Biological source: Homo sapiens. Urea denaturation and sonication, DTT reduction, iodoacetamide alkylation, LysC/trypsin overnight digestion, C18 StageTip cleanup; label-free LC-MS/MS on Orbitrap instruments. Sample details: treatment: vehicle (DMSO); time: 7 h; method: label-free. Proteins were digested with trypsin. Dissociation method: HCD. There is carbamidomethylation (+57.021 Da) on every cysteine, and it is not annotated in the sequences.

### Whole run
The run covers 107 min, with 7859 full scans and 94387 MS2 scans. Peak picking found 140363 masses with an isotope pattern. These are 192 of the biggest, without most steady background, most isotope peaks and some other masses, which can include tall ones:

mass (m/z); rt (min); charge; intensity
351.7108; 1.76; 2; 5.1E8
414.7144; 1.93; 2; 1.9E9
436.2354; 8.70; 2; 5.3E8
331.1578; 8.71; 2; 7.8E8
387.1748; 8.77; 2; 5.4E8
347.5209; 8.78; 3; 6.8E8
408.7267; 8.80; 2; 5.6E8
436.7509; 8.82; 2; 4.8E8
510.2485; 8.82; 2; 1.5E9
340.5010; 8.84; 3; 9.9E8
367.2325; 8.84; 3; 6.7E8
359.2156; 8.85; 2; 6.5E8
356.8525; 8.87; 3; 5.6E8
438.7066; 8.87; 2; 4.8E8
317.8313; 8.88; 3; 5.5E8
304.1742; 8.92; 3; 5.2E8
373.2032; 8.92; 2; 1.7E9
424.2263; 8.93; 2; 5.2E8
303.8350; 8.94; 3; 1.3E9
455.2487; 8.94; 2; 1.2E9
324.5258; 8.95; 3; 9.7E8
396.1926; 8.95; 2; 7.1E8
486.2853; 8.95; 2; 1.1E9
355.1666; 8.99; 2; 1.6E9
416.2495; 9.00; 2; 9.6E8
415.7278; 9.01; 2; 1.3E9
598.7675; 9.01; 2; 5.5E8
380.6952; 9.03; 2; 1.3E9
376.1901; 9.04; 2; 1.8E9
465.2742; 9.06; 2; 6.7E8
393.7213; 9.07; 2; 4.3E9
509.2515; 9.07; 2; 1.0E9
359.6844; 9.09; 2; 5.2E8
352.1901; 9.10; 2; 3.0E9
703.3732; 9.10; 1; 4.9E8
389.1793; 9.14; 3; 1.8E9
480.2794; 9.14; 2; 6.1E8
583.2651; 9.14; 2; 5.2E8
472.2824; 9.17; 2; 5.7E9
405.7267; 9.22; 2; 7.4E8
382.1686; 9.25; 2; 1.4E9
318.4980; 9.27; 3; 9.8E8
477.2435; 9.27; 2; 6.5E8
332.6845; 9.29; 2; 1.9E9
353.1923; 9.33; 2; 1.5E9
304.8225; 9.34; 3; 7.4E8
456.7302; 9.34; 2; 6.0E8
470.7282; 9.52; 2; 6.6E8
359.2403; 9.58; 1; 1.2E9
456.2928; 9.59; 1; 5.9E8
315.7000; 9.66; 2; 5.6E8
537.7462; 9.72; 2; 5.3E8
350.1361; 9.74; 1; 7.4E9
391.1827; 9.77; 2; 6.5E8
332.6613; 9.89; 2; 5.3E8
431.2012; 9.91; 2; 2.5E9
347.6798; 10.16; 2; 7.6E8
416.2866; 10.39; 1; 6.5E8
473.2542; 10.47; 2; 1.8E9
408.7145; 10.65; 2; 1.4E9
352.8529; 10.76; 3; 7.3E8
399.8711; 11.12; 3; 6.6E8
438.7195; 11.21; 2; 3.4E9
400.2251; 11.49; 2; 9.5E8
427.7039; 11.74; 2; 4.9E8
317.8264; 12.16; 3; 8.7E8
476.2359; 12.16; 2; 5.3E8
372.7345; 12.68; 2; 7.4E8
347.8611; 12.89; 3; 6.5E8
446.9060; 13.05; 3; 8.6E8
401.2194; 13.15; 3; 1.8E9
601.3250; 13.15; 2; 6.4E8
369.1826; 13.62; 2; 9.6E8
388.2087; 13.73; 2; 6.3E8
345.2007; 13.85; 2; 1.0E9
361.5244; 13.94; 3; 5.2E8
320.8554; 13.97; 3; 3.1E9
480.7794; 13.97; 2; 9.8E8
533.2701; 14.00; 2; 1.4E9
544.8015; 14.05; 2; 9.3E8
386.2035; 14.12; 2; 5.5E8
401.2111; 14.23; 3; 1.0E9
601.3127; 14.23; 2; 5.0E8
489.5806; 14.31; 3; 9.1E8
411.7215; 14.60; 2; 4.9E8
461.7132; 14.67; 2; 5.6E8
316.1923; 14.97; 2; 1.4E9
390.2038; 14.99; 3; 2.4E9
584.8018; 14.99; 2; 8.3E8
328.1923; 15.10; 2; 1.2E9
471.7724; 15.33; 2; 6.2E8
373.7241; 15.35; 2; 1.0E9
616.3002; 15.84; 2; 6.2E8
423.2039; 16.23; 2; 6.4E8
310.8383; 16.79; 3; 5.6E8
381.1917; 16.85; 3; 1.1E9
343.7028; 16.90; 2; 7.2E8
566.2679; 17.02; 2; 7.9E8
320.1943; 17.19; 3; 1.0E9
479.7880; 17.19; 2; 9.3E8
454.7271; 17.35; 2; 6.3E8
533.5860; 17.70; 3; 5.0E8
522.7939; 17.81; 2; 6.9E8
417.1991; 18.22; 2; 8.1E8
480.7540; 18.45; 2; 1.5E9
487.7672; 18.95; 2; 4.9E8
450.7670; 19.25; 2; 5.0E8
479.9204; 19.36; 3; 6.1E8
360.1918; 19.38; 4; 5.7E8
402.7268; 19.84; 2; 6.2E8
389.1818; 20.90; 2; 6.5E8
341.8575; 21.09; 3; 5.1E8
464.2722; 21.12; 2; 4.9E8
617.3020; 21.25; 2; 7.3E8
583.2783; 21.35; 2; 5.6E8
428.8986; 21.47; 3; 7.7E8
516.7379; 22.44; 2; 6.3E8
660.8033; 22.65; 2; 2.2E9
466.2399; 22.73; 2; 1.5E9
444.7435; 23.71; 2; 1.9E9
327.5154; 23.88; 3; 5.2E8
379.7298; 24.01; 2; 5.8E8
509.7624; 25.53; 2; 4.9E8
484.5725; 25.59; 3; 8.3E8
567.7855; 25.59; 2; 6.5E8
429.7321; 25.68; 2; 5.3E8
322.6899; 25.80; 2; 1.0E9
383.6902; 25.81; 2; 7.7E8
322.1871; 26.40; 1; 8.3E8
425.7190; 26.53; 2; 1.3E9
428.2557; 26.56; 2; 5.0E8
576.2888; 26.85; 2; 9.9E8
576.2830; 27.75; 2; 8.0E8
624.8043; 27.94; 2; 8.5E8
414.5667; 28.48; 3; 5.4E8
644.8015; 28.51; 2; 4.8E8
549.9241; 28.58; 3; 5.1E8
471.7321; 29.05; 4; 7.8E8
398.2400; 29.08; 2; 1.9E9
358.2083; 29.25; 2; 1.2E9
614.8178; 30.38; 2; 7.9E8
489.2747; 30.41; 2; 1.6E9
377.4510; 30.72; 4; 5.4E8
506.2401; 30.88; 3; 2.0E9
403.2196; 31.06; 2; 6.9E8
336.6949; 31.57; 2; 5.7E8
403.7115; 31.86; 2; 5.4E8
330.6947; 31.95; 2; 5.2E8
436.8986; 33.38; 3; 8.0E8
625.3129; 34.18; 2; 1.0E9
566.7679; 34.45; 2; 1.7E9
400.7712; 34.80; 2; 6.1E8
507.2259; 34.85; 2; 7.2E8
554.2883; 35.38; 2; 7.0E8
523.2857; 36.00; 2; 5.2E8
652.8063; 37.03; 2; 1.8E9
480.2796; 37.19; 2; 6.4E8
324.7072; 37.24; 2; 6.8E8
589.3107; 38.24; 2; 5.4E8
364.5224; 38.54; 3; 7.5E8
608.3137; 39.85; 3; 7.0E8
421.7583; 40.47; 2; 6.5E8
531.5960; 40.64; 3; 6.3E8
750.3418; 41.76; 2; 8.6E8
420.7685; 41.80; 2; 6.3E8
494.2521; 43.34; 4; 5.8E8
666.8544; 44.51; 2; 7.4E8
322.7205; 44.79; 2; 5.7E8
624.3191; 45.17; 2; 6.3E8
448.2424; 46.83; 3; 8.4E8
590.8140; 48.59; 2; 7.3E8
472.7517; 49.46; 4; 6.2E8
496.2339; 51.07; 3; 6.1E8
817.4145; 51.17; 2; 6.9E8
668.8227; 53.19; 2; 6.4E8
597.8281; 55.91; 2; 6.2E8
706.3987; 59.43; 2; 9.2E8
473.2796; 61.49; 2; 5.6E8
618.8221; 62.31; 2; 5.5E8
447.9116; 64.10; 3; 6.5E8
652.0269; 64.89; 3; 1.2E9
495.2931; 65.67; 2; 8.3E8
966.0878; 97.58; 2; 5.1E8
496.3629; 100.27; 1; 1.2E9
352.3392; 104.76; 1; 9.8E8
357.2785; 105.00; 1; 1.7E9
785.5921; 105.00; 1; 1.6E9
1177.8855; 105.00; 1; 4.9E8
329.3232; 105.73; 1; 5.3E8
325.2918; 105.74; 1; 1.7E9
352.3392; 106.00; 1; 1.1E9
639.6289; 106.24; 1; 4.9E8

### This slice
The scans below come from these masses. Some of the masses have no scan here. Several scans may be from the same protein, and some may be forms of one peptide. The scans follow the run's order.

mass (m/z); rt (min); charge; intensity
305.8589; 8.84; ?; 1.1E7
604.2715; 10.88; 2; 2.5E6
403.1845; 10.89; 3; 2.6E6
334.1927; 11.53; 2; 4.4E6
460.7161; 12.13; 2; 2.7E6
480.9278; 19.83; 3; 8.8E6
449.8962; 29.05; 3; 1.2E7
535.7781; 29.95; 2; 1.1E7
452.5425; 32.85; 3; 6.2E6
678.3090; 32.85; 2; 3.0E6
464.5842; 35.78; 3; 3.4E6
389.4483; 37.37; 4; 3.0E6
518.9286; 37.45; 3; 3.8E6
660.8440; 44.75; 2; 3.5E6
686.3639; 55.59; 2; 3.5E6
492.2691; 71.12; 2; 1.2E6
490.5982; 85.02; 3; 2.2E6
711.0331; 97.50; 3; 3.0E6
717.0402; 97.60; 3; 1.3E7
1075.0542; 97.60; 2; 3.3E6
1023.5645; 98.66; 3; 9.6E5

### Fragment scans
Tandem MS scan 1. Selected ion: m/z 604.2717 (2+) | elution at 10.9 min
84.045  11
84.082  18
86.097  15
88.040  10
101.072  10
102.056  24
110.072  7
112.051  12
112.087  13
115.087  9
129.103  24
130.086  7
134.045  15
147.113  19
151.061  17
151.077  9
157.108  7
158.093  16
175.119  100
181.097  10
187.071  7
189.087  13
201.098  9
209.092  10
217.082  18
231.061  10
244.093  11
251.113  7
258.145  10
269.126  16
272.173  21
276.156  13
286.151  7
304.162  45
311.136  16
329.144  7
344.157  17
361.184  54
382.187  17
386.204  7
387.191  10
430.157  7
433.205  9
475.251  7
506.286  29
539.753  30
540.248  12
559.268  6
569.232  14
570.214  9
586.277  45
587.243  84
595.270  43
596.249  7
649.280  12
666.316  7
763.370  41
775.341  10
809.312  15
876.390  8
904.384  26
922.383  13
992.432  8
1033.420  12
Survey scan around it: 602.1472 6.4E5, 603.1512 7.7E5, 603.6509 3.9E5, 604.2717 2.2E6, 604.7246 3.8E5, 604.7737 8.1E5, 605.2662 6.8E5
Rank 1: ERICSEEER, confident
Protein: MICOS complex subunit MIC19 (CHCHD3, Q9NX63)
Assignments: 175.119 -> y1, 304.162 -> y2, 433.205 -> y3, 649.280 -> y5, 809.312 -> y6, 539.753 -> y8^2, 286.151 -> b2, 559.268 -> b4, 775.341 -> b6, 904.384 -> b7, 1033.420 -> b8, 157.108 -> y1-18, 158.093 -> y1-17, 269.126 -> b2-17, 102.056 -> a1, 876.390 -> a7, 595.270 -> parent-18^2, 84.045 -> imm. E-18, 86.097 -> imm. L/I, 112.087 -> imm. R-17

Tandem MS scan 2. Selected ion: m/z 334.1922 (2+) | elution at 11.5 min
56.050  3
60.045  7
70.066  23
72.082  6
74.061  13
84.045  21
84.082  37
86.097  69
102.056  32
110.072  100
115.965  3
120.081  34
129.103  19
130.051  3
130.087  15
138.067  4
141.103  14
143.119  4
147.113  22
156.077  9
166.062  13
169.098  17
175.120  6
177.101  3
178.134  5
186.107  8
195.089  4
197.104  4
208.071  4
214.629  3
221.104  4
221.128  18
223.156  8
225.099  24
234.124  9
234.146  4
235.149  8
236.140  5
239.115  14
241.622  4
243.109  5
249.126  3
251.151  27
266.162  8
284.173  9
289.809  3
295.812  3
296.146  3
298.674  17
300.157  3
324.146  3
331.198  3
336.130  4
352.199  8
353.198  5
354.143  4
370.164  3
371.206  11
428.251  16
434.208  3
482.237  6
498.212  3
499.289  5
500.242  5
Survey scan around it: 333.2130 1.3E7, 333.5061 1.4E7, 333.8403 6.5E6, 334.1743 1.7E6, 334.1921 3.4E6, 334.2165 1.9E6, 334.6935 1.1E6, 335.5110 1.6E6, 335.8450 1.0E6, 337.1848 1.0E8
Rank 1: APAPPSK, confident
Protein: Wings apart-like protein homolog (WAPL, Q7Z5K2)
Assignments: 147.113 -> y1, 234.146 -> y2, 331.198 -> y3, 428.251 -> y4, 214.629 -> y4^2, 499.289 -> y5, 298.674 -> y6^2, 169.098 -> b2, 129.103 -> y1-18, 130.087 -> y1-17, 141.103 -> a2, 60.045 -> imm. S, 70.066 -> imm. P, 84.082 -> imm. K-17

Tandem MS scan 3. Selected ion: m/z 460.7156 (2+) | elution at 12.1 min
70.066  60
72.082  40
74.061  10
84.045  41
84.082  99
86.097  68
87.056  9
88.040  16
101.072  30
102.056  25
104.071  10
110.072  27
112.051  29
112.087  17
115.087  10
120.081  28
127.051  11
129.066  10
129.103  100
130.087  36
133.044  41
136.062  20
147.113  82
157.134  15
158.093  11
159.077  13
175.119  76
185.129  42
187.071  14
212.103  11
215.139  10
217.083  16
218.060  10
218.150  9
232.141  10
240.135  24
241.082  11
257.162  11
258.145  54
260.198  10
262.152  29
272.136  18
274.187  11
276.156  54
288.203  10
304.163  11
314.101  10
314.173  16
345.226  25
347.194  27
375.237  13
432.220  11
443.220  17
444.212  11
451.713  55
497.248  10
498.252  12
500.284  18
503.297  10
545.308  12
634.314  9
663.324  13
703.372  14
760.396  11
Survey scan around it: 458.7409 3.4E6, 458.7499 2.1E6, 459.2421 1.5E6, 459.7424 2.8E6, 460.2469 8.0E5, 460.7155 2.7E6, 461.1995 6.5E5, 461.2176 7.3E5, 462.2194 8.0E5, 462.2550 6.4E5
Rank 1: CGGTLQER, confident
Protein: Splicing regulator SDE2 (SDE2, Q6IQ49)
Assignments: 175.119 -> y1, 304.163 -> y2, 432.220 -> y3, 545.308 -> y4, 703.372 -> y6, 760.396 -> y7, 218.060 -> b2, 158.093 -> y1-17, 133.044 -> a1, 451.713 -> parent-18^2, 74.061 -> imm. T, 84.045 -> imm. E-18, 86.097 -> imm. L/I, 101.072 -> imm. Q, 102.056 -> imm. E, 112.087 -> imm. R-17

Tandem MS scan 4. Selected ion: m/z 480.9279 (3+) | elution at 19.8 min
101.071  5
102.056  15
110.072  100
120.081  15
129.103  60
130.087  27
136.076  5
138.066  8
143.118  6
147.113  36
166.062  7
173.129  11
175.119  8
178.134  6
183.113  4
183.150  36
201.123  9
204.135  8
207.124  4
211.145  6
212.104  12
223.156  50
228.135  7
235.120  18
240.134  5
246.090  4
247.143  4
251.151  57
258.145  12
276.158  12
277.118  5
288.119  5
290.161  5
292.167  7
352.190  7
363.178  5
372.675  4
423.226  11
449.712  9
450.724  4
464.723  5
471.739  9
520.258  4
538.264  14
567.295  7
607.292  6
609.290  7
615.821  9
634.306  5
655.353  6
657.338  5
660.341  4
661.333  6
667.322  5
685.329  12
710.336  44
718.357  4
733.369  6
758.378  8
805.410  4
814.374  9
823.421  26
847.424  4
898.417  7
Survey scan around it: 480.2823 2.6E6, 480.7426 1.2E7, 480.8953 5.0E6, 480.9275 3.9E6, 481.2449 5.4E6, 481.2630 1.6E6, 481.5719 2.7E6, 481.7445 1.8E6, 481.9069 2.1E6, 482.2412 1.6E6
Rank 1: PLPHQNVTNHVGK, tentative
Protein: Wings apart-like protein homolog (WAPL, Q7Z5K2), if the peptide is right
Assignments: 147.113 -> y1, 204.135 -> y2, 655.353 -> y6, 567.295 -> y10^2, 615.821 -> y11^2, 211.145 -> b2, 129.103 -> y1-18, 130.087 -> y1-17, 183.150 -> a2, 363.178 -> PHQ internal, 101.071 -> imm. Q, 110.072 -> imm. H

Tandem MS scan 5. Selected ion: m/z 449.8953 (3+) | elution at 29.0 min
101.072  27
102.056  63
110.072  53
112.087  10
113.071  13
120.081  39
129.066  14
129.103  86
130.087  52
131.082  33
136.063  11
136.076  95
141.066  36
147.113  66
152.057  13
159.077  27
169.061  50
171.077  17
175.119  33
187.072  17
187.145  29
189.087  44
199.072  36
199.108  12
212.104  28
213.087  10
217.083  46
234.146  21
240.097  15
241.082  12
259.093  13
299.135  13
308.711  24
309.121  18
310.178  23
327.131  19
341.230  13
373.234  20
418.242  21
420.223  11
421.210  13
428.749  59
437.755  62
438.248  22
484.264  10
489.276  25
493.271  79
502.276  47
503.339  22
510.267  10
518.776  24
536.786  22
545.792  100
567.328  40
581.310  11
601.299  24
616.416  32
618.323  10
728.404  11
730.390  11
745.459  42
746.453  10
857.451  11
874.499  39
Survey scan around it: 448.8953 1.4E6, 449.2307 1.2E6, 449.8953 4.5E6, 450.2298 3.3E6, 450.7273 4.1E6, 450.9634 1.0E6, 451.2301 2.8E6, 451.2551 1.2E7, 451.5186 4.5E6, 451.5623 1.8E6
Rank 1: EGASEEEIRLSK, confident
Protein: Liver carboxylesterase 1 (CES1, P23141)
Assignments: 147.113 -> y1, 234.146 -> y2, 616.416 -> y5, 308.711 -> y5^2, 745.459 -> y6, 373.234 -> y6^2, 874.499 -> y7, 437.755 -> y7^2, 502.276 -> y8^2, 545.792 -> y9^2, 581.310 -> y10^2, 187.072 -> b2, 129.103 -> y1-18, 130.087 -> y1-17, 428.749 -> y7-18^2, 493.271 -> y8-18^2, 536.786 -> y9-18^2, 169.061 -> b2-18, 240.097 -> b3-18, 327.131 -> b4-18, 102.056 -> a1, 159.077 -> a2, 101.072 -> GA-28 internal, 129.066 -> GA internal, 189.087 -> SE-28 internal, 199.072 -> SE-18 internal, 217.083 -> SE internal, 241.082 -> EE-18 internal, 259.093 -> EE internal, 112.087 -> imm. R-17
Probably mixed in: RLAPEYEAAATR (3+, m/z 449.91): 175.119 -> y1, 341.230 -> b3, 418.242 -> y4, 489.276 -> y5, 567.328 -> b5, 618.323 -> y6, 730.390 -> b6

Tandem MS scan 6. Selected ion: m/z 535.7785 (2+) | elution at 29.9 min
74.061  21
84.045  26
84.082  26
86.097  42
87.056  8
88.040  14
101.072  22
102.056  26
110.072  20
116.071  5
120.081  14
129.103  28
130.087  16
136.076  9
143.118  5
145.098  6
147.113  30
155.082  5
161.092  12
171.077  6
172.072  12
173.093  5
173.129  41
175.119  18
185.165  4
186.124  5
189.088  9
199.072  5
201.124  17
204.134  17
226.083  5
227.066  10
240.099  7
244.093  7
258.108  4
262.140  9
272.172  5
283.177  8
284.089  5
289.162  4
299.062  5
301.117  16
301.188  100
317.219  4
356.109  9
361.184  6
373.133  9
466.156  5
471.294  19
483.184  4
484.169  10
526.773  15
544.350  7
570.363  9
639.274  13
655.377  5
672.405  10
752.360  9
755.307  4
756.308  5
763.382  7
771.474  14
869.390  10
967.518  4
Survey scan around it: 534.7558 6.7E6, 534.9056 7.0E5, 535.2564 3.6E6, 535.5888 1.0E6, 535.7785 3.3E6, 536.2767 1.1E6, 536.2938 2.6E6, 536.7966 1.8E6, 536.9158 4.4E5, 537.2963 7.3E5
Rank 1: QDEQVGLPGK, confident
Protein: DNA topoisomerase 2-alpha (TOP2A, P11388)
Assignments: 147.113 -> y1, 204.134 -> y2, 301.188 -> y3, 471.294 -> y5, 570.363 -> y6, 244.093 -> b2, 373.133 -> b3, 129.103 -> y1-18, 130.087 -> y1-17, 186.124 -> y2-18, 283.177 -> y3-18, 226.083 -> b2-18, 227.066 -> b2-17, 356.109 -> b3-17, 483.184 -> b4-18, 484.169 -> b4-17, 639.274 -> b6-18, 752.360 -> b7-18, 101.072 -> a1, 526.773 -> parent-18^2, 155.082 -> PG internal, 240.099 -> EQ-18 internal, 258.108 -> EQ internal, 84.045 -> imm. E-18, 84.082 -> imm. K-17, 86.097 -> imm. L/I, 88.040 -> imm. D, 102.056 -> imm. E

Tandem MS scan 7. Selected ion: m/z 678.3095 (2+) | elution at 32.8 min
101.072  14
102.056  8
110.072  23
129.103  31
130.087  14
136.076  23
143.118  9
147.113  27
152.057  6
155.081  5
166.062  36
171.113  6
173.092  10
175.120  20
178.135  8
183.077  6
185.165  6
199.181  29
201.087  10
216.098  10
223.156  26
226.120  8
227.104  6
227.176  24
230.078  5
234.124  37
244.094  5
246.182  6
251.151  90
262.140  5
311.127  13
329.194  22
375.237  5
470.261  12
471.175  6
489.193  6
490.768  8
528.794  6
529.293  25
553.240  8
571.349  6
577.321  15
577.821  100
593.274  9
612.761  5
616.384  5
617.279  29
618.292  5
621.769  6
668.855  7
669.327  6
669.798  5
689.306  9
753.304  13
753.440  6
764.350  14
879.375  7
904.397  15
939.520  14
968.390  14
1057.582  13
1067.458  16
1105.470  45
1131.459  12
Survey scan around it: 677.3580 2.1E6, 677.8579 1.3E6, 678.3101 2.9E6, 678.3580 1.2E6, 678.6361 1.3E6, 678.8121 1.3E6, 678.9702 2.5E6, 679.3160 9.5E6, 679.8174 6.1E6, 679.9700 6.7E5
Rank 1: LHPEDFPEEDK, confident
Protein: NADH dehydrogenase [ubiquinone] 1 subunit C2 (NDUFC2, O95298)
Assignments: 147.113 -> y1, 262.140 -> y2, 617.279 -> y5, 764.350 -> y6, 879.375 -> y7, 1105.470 -> y9, 553.240 -> y9^2, 621.769 -> y10^2, 251.151 -> b2, 129.103 -> y1-18, 130.087 -> y1-17, 612.761 -> y10-18^2, 223.156 -> a2, 669.798 -> parent-17^2, 471.175 -> PEED internal, 102.056 -> imm. E, 110.072 -> imm. H

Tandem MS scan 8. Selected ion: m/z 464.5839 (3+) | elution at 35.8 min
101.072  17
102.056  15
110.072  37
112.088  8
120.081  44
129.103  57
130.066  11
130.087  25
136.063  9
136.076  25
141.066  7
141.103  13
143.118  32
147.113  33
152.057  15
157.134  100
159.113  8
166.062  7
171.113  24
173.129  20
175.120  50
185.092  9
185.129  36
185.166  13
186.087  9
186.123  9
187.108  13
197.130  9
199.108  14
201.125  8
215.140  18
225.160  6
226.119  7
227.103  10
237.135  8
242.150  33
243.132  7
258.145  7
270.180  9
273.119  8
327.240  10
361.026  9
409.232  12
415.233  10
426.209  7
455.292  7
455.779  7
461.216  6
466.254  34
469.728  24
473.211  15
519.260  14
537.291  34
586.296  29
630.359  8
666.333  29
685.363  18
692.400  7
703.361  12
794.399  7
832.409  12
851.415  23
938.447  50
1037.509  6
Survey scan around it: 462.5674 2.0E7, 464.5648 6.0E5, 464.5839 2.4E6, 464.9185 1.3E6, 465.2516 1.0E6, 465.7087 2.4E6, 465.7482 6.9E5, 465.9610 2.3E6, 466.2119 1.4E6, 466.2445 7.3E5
Rank 1: ALGLVSGQEAGPHR, confident
Protein: Lysine-specific demethylase 5C (KDM5C, P41229)
Assignments: 175.120 -> y1, 409.232 -> y3, 466.254 -> y4, 537.291 -> y5, 666.333 -> y6, 794.399 -> y7, 851.415 -> y8, 426.209 -> y8^2, 938.447 -> y9, 469.728 -> y9^2, 1037.509 -> y10, 519.260 -> y10^2, 185.129 -> b2, 242.150 -> b3, 461.216 -> y9-17^2, 157.134 -> a2, 143.118 -> LG-28 internal, 159.113 -> VS-28 internal, 171.113 -> LG internal, 186.087 -> GQ internal, 187.108 -> VS internal, 226.119 -> AGP internal, 270.180 -> GLV internal, 273.119 -> SGQ internal, 101.072 -> imm. Q, 102.056 -> imm. E, 110.072 -> imm. H, 112.088 -> imm. R-17

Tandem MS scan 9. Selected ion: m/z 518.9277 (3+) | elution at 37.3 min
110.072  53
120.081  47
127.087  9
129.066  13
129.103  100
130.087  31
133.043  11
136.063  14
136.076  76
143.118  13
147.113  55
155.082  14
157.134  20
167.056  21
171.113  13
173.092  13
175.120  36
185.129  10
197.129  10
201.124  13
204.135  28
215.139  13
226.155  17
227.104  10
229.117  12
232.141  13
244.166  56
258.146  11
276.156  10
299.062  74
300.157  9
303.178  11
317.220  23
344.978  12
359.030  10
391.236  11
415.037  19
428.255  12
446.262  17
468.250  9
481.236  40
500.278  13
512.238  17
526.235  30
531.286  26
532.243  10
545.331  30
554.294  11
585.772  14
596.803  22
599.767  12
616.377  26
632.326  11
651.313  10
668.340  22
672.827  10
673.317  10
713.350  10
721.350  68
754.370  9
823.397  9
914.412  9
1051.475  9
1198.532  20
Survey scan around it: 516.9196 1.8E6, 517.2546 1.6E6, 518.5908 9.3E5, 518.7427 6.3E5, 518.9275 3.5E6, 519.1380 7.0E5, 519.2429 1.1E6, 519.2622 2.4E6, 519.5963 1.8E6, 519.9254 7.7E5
Rank 1: LPEREEICHFPK, confident
Protein: Transcriptional regulator ATRX (ATRX, P46100)
Assignments: 147.113 -> y1, 244.166 -> y2, 391.236 -> y3, 672.827 -> y10^2, 721.350 -> y11^2, 481.236 -> y11^3, 754.370 -> b6, 129.103 -> y1-18, 130.087 -> y1-17, 226.155 -> y2-18, 110.072 -> imm. H, 120.081 -> imm. F, 133.043 -> imm. C(cam)

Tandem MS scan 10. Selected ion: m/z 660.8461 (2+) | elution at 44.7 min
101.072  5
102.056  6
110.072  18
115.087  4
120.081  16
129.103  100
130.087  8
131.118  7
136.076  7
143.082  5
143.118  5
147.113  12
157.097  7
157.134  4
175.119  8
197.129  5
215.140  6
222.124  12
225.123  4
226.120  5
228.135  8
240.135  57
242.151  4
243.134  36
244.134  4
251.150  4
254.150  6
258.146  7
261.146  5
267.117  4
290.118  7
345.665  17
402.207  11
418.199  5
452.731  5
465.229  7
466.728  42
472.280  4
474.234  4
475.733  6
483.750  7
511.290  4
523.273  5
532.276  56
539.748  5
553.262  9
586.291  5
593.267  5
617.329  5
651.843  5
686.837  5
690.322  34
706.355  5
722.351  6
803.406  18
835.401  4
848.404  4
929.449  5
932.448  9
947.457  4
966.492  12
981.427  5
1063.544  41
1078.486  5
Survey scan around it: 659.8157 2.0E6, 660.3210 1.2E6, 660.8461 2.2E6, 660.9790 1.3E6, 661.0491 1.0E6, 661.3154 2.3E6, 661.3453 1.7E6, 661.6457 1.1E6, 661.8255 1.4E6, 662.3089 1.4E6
Rank 1: EKPPQTEHIEL, confident
Protein: Liver carboxylesterase 1 (CES1, P23141)
Assignments: 261.146 -> y2, 511.290 -> y4, 966.492 -> y8, 483.750 -> y8^2, 1063.544 -> y9, 532.276 -> y9^2, 258.146 -> b2, 947.457 -> b8, 474.234 -> b8^2, 243.134 -> y2-18, 523.273 -> y9-18^2, 240.135 -> b2-18, 929.449 -> b8-18, 465.229 -> b8-18^2, 586.291 -> b10-18^2, 102.056 -> a1, 651.843 -> parent-18^2, 553.262 -> PPQTE internal, 593.267 -> PQTEH internal, 690.322 -> PPQTEH internal, 706.355 -> PQTEHI internal, 101.072 -> imm. Q, 110.072 -> imm. H

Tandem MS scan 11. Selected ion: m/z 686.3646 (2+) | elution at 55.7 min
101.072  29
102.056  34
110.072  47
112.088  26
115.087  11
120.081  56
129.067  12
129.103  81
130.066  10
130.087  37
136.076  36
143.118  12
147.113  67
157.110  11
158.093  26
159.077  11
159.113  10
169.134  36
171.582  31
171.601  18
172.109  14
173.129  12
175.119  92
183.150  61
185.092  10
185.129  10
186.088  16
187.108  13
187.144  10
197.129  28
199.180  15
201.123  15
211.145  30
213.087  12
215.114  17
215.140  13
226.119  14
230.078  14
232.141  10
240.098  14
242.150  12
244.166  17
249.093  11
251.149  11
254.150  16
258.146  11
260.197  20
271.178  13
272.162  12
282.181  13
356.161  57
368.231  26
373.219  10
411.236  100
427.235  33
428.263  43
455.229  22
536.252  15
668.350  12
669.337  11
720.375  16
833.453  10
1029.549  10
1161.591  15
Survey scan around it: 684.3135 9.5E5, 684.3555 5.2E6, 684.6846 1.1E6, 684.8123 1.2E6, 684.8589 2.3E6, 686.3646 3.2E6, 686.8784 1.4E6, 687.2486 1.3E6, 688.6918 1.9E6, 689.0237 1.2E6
Rank 1: PLAEQIAITAGCK, fairly confident
Protein: Liver carboxylesterase 1 (CES1, P23141)
Assignments: 147.113 -> y1, 536.252 -> y5, 720.375 -> y7, 833.453 -> y8, 1161.591 -> y11, 211.145 -> b2, 282.181 -> b3, 129.103 -> y1-18, 130.087 -> y1-17, 183.150 -> a2, 101.072 -> imm. Q, 102.056 -> imm. E

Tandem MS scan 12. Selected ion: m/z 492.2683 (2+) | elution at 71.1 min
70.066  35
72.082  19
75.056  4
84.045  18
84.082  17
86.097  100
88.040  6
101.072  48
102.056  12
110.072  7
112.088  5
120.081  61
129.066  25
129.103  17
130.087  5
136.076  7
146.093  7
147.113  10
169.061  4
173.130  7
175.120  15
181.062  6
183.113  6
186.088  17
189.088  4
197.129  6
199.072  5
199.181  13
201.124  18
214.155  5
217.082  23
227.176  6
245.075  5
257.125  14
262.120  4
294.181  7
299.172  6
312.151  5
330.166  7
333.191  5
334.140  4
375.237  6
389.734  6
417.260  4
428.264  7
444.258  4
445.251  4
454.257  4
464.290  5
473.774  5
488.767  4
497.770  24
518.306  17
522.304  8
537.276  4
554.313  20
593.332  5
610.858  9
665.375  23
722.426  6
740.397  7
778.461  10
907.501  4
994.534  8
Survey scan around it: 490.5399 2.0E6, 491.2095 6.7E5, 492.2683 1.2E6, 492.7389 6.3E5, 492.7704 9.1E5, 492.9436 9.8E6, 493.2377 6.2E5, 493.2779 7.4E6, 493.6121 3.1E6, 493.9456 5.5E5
Rank 1: FNSLFSLR, fairly confident
Protein: Sister chromatid cohesion protein DCC1 (DSCC1, Q9BVC3)
Assignments: 175.120 -> y1, 375.237 -> y3, 522.304 -> y4, 722.426 -> y6, 262.120 -> b2, 86.097 -> imm. L/I, 112.088 -> imm. R-17, 120.081 -> imm. F
Probably mixed in: AGQLLSELFTNRK (3+, m/z 492.94): 129.066 -> b2, 147.113 -> y1, 257.125 -> b3, 417.260 -> y3, 518.306 -> y4, 665.375 -> y5, 778.461 -> y6, 907.501 -> y7, 994.534 -> y8

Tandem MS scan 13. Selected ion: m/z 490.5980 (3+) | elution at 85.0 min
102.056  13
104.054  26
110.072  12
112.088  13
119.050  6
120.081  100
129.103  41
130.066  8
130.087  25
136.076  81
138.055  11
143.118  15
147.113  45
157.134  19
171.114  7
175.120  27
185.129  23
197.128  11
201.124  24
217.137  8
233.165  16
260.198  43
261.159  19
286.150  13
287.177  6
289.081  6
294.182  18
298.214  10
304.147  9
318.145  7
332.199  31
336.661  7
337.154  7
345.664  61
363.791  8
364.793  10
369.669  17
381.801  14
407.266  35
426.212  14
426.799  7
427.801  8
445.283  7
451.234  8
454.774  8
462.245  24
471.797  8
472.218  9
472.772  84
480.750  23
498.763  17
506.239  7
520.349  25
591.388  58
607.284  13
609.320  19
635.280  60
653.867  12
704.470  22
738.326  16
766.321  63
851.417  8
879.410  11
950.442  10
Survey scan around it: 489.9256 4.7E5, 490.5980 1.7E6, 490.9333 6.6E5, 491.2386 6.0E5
Rank 1: YGREEMLALFLK, confident
Protein: GRB10-interacting GYF protein 2 (GIGYF2, Q6Y7W6)
Assignments: 147.113 -> y1, 260.198 -> y2, 407.266 -> y3, 520.349 -> y4, 591.388 -> y5, 704.470 -> y6, 653.867 -> y11^2, 506.239 -> b4, 635.280 -> b5, 318.145 -> b5^2, 766.321 -> b6, 879.410 -> b7, 950.442 -> b8, 129.103 -> y1-18, 130.087 -> y1-17, 607.284 -> a5, 738.326 -> a6, 157.134 -> LA-28 internal, 185.129 -> LA internal, 233.165 -> LF-28 internal, 261.159 -> LF internal, 286.150 -> RE internal, 298.214 -> LAL internal, 332.199 -> ALF internal, 445.283 -> LALF internal, 472.218 -> GREE internal, 102.056 -> imm. E, 104.054 -> imm. M, 112.088 -> imm. R-17, 120.081 -> imm. F, 136.076 -> imm. Y

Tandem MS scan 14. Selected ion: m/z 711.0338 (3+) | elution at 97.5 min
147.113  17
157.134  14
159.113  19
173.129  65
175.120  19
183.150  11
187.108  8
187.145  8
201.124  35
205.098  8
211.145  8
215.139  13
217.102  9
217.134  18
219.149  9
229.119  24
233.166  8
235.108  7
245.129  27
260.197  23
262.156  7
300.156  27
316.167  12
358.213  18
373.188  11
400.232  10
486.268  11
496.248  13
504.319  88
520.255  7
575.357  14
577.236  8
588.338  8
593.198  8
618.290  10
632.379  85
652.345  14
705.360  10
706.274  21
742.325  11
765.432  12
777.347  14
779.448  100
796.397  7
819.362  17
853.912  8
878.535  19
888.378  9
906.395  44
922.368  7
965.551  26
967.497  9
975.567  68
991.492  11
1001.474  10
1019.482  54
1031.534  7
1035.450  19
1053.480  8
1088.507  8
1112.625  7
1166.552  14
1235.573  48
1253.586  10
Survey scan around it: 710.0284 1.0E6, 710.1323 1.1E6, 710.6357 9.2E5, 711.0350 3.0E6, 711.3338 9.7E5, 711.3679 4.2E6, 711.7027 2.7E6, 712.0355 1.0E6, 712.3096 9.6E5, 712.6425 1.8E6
Rank 1: TVIGD[Dehydrated]HGDELFSVFGAPFLK, tentative; TVIGDHGD[Dehydrated]ELFSVFGAPFLK, tentative
Protein: Liver carboxylesterase 1 (CES1, P23141)
Assignments, assuming the first: 147.113 -> y1, 260.197 -> y2, 504.319 -> y4, 575.357 -> y5, 632.379 -> y6, 779.448 -> y7, 965.551 -> y9, 1112.625 -> y10, 201.124 -> b2, 906.395 -> b9, 1019.482 -> b10, 1166.552 -> b11, 1253.586 -> b12, 1001.474 -> b10-18, 1235.573 -> b12-18, 618.290 -> b12-18^2, 853.912 -> b17-18^2, 173.129 -> a2, 991.492 -> a10, 705.360 -> parent-17^3, 159.113 -> SV-28 internal, 187.108 -> SV internal, 205.098 -> FG internal, 217.134 -> PF-28 internal, 235.108 -> FS internal, 245.129 -> PF internal, 316.167 -> APF internal, 358.213 -> PFL internal, 373.188 -> FGAP internal

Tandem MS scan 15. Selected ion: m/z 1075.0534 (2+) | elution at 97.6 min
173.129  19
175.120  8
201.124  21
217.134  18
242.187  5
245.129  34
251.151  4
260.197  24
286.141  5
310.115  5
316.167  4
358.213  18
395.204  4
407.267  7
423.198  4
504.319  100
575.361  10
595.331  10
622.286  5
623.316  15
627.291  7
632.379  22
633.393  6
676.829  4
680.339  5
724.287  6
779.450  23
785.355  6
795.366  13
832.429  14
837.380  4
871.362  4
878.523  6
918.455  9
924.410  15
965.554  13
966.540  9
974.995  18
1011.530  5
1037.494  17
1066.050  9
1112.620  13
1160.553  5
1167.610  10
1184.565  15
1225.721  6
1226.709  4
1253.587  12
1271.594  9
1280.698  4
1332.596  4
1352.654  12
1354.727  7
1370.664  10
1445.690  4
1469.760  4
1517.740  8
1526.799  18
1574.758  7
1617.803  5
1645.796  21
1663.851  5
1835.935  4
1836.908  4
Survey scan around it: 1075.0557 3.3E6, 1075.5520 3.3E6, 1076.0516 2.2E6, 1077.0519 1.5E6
Rank 1: TVIGDHGDELFSVFGAPFLK, confident
Protein: Liver carboxylesterase 1 (CES1, P23141)
Assignments: 260.197 -> y2, 407.267 -> y3, 504.319 -> y4, 575.361 -> y5, 632.379 -> y6, 779.450 -> y7, 878.523 -> y8, 965.554 -> y9, 1112.620 -> y10, 1469.760 -> y13, 1526.799 -> y14, 1663.851 -> y15, 832.429 -> y15^2, 918.455 -> y17^2, 974.995 -> y18^2, 201.124 -> b2, 623.316 -> b6, 680.339 -> b7, 795.366 -> b8, 924.410 -> b9, 1037.494 -> b10, 1184.565 -> b11, 1271.594 -> b12, 1370.664 -> b13, 1517.740 -> b14, 1574.758 -> b15, 1645.796 -> b16, 242.187 -> y2-18, 1253.587 -> b12-18, 627.291 -> b12-18^2, 1352.654 -> b13-18, 676.829 -> b13-18^2, 173.129 -> a2, 1617.803 -> a16, 1066.050 -> parent-18^2, 217.134 -> PF-28 internal, 245.129 -> PF internal, 286.141 -> IGD internal, 310.115 -> GDH internal, 316.167 -> APF internal, 358.213 -> PFL internal, 423.198 -> IGDH internal

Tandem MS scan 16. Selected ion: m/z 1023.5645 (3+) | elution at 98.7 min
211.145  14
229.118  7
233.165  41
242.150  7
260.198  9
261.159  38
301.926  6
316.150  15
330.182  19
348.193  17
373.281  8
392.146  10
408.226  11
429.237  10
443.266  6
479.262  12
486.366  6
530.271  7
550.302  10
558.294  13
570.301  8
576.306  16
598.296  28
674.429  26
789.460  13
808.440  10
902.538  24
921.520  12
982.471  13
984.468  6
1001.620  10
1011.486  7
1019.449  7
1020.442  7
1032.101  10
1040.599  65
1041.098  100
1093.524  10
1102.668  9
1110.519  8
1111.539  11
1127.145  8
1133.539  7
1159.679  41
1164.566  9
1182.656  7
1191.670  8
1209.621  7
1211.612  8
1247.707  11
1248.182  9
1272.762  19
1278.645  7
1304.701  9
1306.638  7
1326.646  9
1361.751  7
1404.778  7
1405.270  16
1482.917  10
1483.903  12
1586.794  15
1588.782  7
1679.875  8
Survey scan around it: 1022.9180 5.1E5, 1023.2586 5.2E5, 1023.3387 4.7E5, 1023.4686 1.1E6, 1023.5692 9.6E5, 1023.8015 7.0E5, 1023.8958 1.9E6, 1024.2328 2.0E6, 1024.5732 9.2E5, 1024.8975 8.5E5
Rank 1: FLSLDLQGDPRESQPLLGTVIDGMLLLK, confident
Protein: Liver carboxylesterase 1 (CES1, P23141)
Assignments: 260.198 -> y2, 373.281 -> y3, 486.366 -> y4, 674.429 -> y6, 789.460 -> y7, 902.538 -> y8, 1001.620 -> y9, 1102.668 -> y10, 1159.679 -> y11, 1272.762 -> y12, 1482.917 -> y14, 1040.599 -> y19^2, 1304.701 -> y24^2, 1404.778 -> y26^2, 261.159 -> b2, 348.193 -> b3, 576.306 -> b5, 1586.794 -> b14, 1405.270 -> b26^2, 1032.101 -> y19-17^2, 330.182 -> b3-18, 443.266 -> b4-18, 558.294 -> b5-18, 233.165 -> a2, 211.145 -> PL internal, 229.118 -> LD internal, 242.150 -> LQ internal, 316.150 -> SLD internal, 429.237 -> LSLD internal, 598.296 -> PRESQ internal, 1041.098 -> y19^2 isotope
Probably mixed in: VGTDM[Oxidation]LEEQITAFEDYVQSMDVAAFNK (3+, m/z 1023.14): 408.226 -> y3, 479.262 -> y4, 550.302 -> y5, 982.471 -> y9

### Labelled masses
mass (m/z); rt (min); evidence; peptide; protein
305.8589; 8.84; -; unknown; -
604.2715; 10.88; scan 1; ERICSEEER; CHCHD3
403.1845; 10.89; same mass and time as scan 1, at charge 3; ERICSEEER; CHCHD3
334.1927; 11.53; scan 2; APAPPSK; WAPL
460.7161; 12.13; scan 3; CGGTLQER; SDE2
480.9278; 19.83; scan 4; PLPHQNVTNHVGK (only a guess); WAPL, if the peptide is right
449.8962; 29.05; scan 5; EGASEEEIRLSK; CES1
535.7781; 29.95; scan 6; QDEQVGLPGK; TOP2A
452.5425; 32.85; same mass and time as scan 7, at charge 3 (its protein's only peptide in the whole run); LHPEDFPEEDK; NDUFC2 (rests on one peptide)
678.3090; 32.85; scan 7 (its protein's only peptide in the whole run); LHPEDFPEEDK; NDUFC2 (rests on one peptide)
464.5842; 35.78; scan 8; ALGLVSGQEAGPHR; KDM5C
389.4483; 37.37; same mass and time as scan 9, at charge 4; LPEREEICHFPK; ATRX
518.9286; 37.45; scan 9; LPEREEICHFPK; ATRX
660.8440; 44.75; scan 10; EKPPQTEHIEL; CES1
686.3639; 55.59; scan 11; PLAEQIAITAGCK; CES1
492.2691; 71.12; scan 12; FNSLFSLR; DSCC1
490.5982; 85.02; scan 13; YGREEMLALFLK; GIGYF2
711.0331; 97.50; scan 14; TVIGD[Dehydrated]HGDELFSVFGAPFLK (site uncertain); CES1
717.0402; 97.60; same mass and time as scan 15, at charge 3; TVIGDHGDELFSVFGAPFLK; CES1
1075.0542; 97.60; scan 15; TVIGDHGDELFSVFGAPFLK; CES1
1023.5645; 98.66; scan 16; FLSLDLQGDPRESQPLLGTVIDGMLLLK; CES1

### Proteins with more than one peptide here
- Scans 5, 10, 11, 14, 15 and 16: 5 peptides of Liver carboxylesterase 1 (CES1, P23141). These scans cover residues 263-275, 303-330, 463-494 and 557-567 of its 567 residues.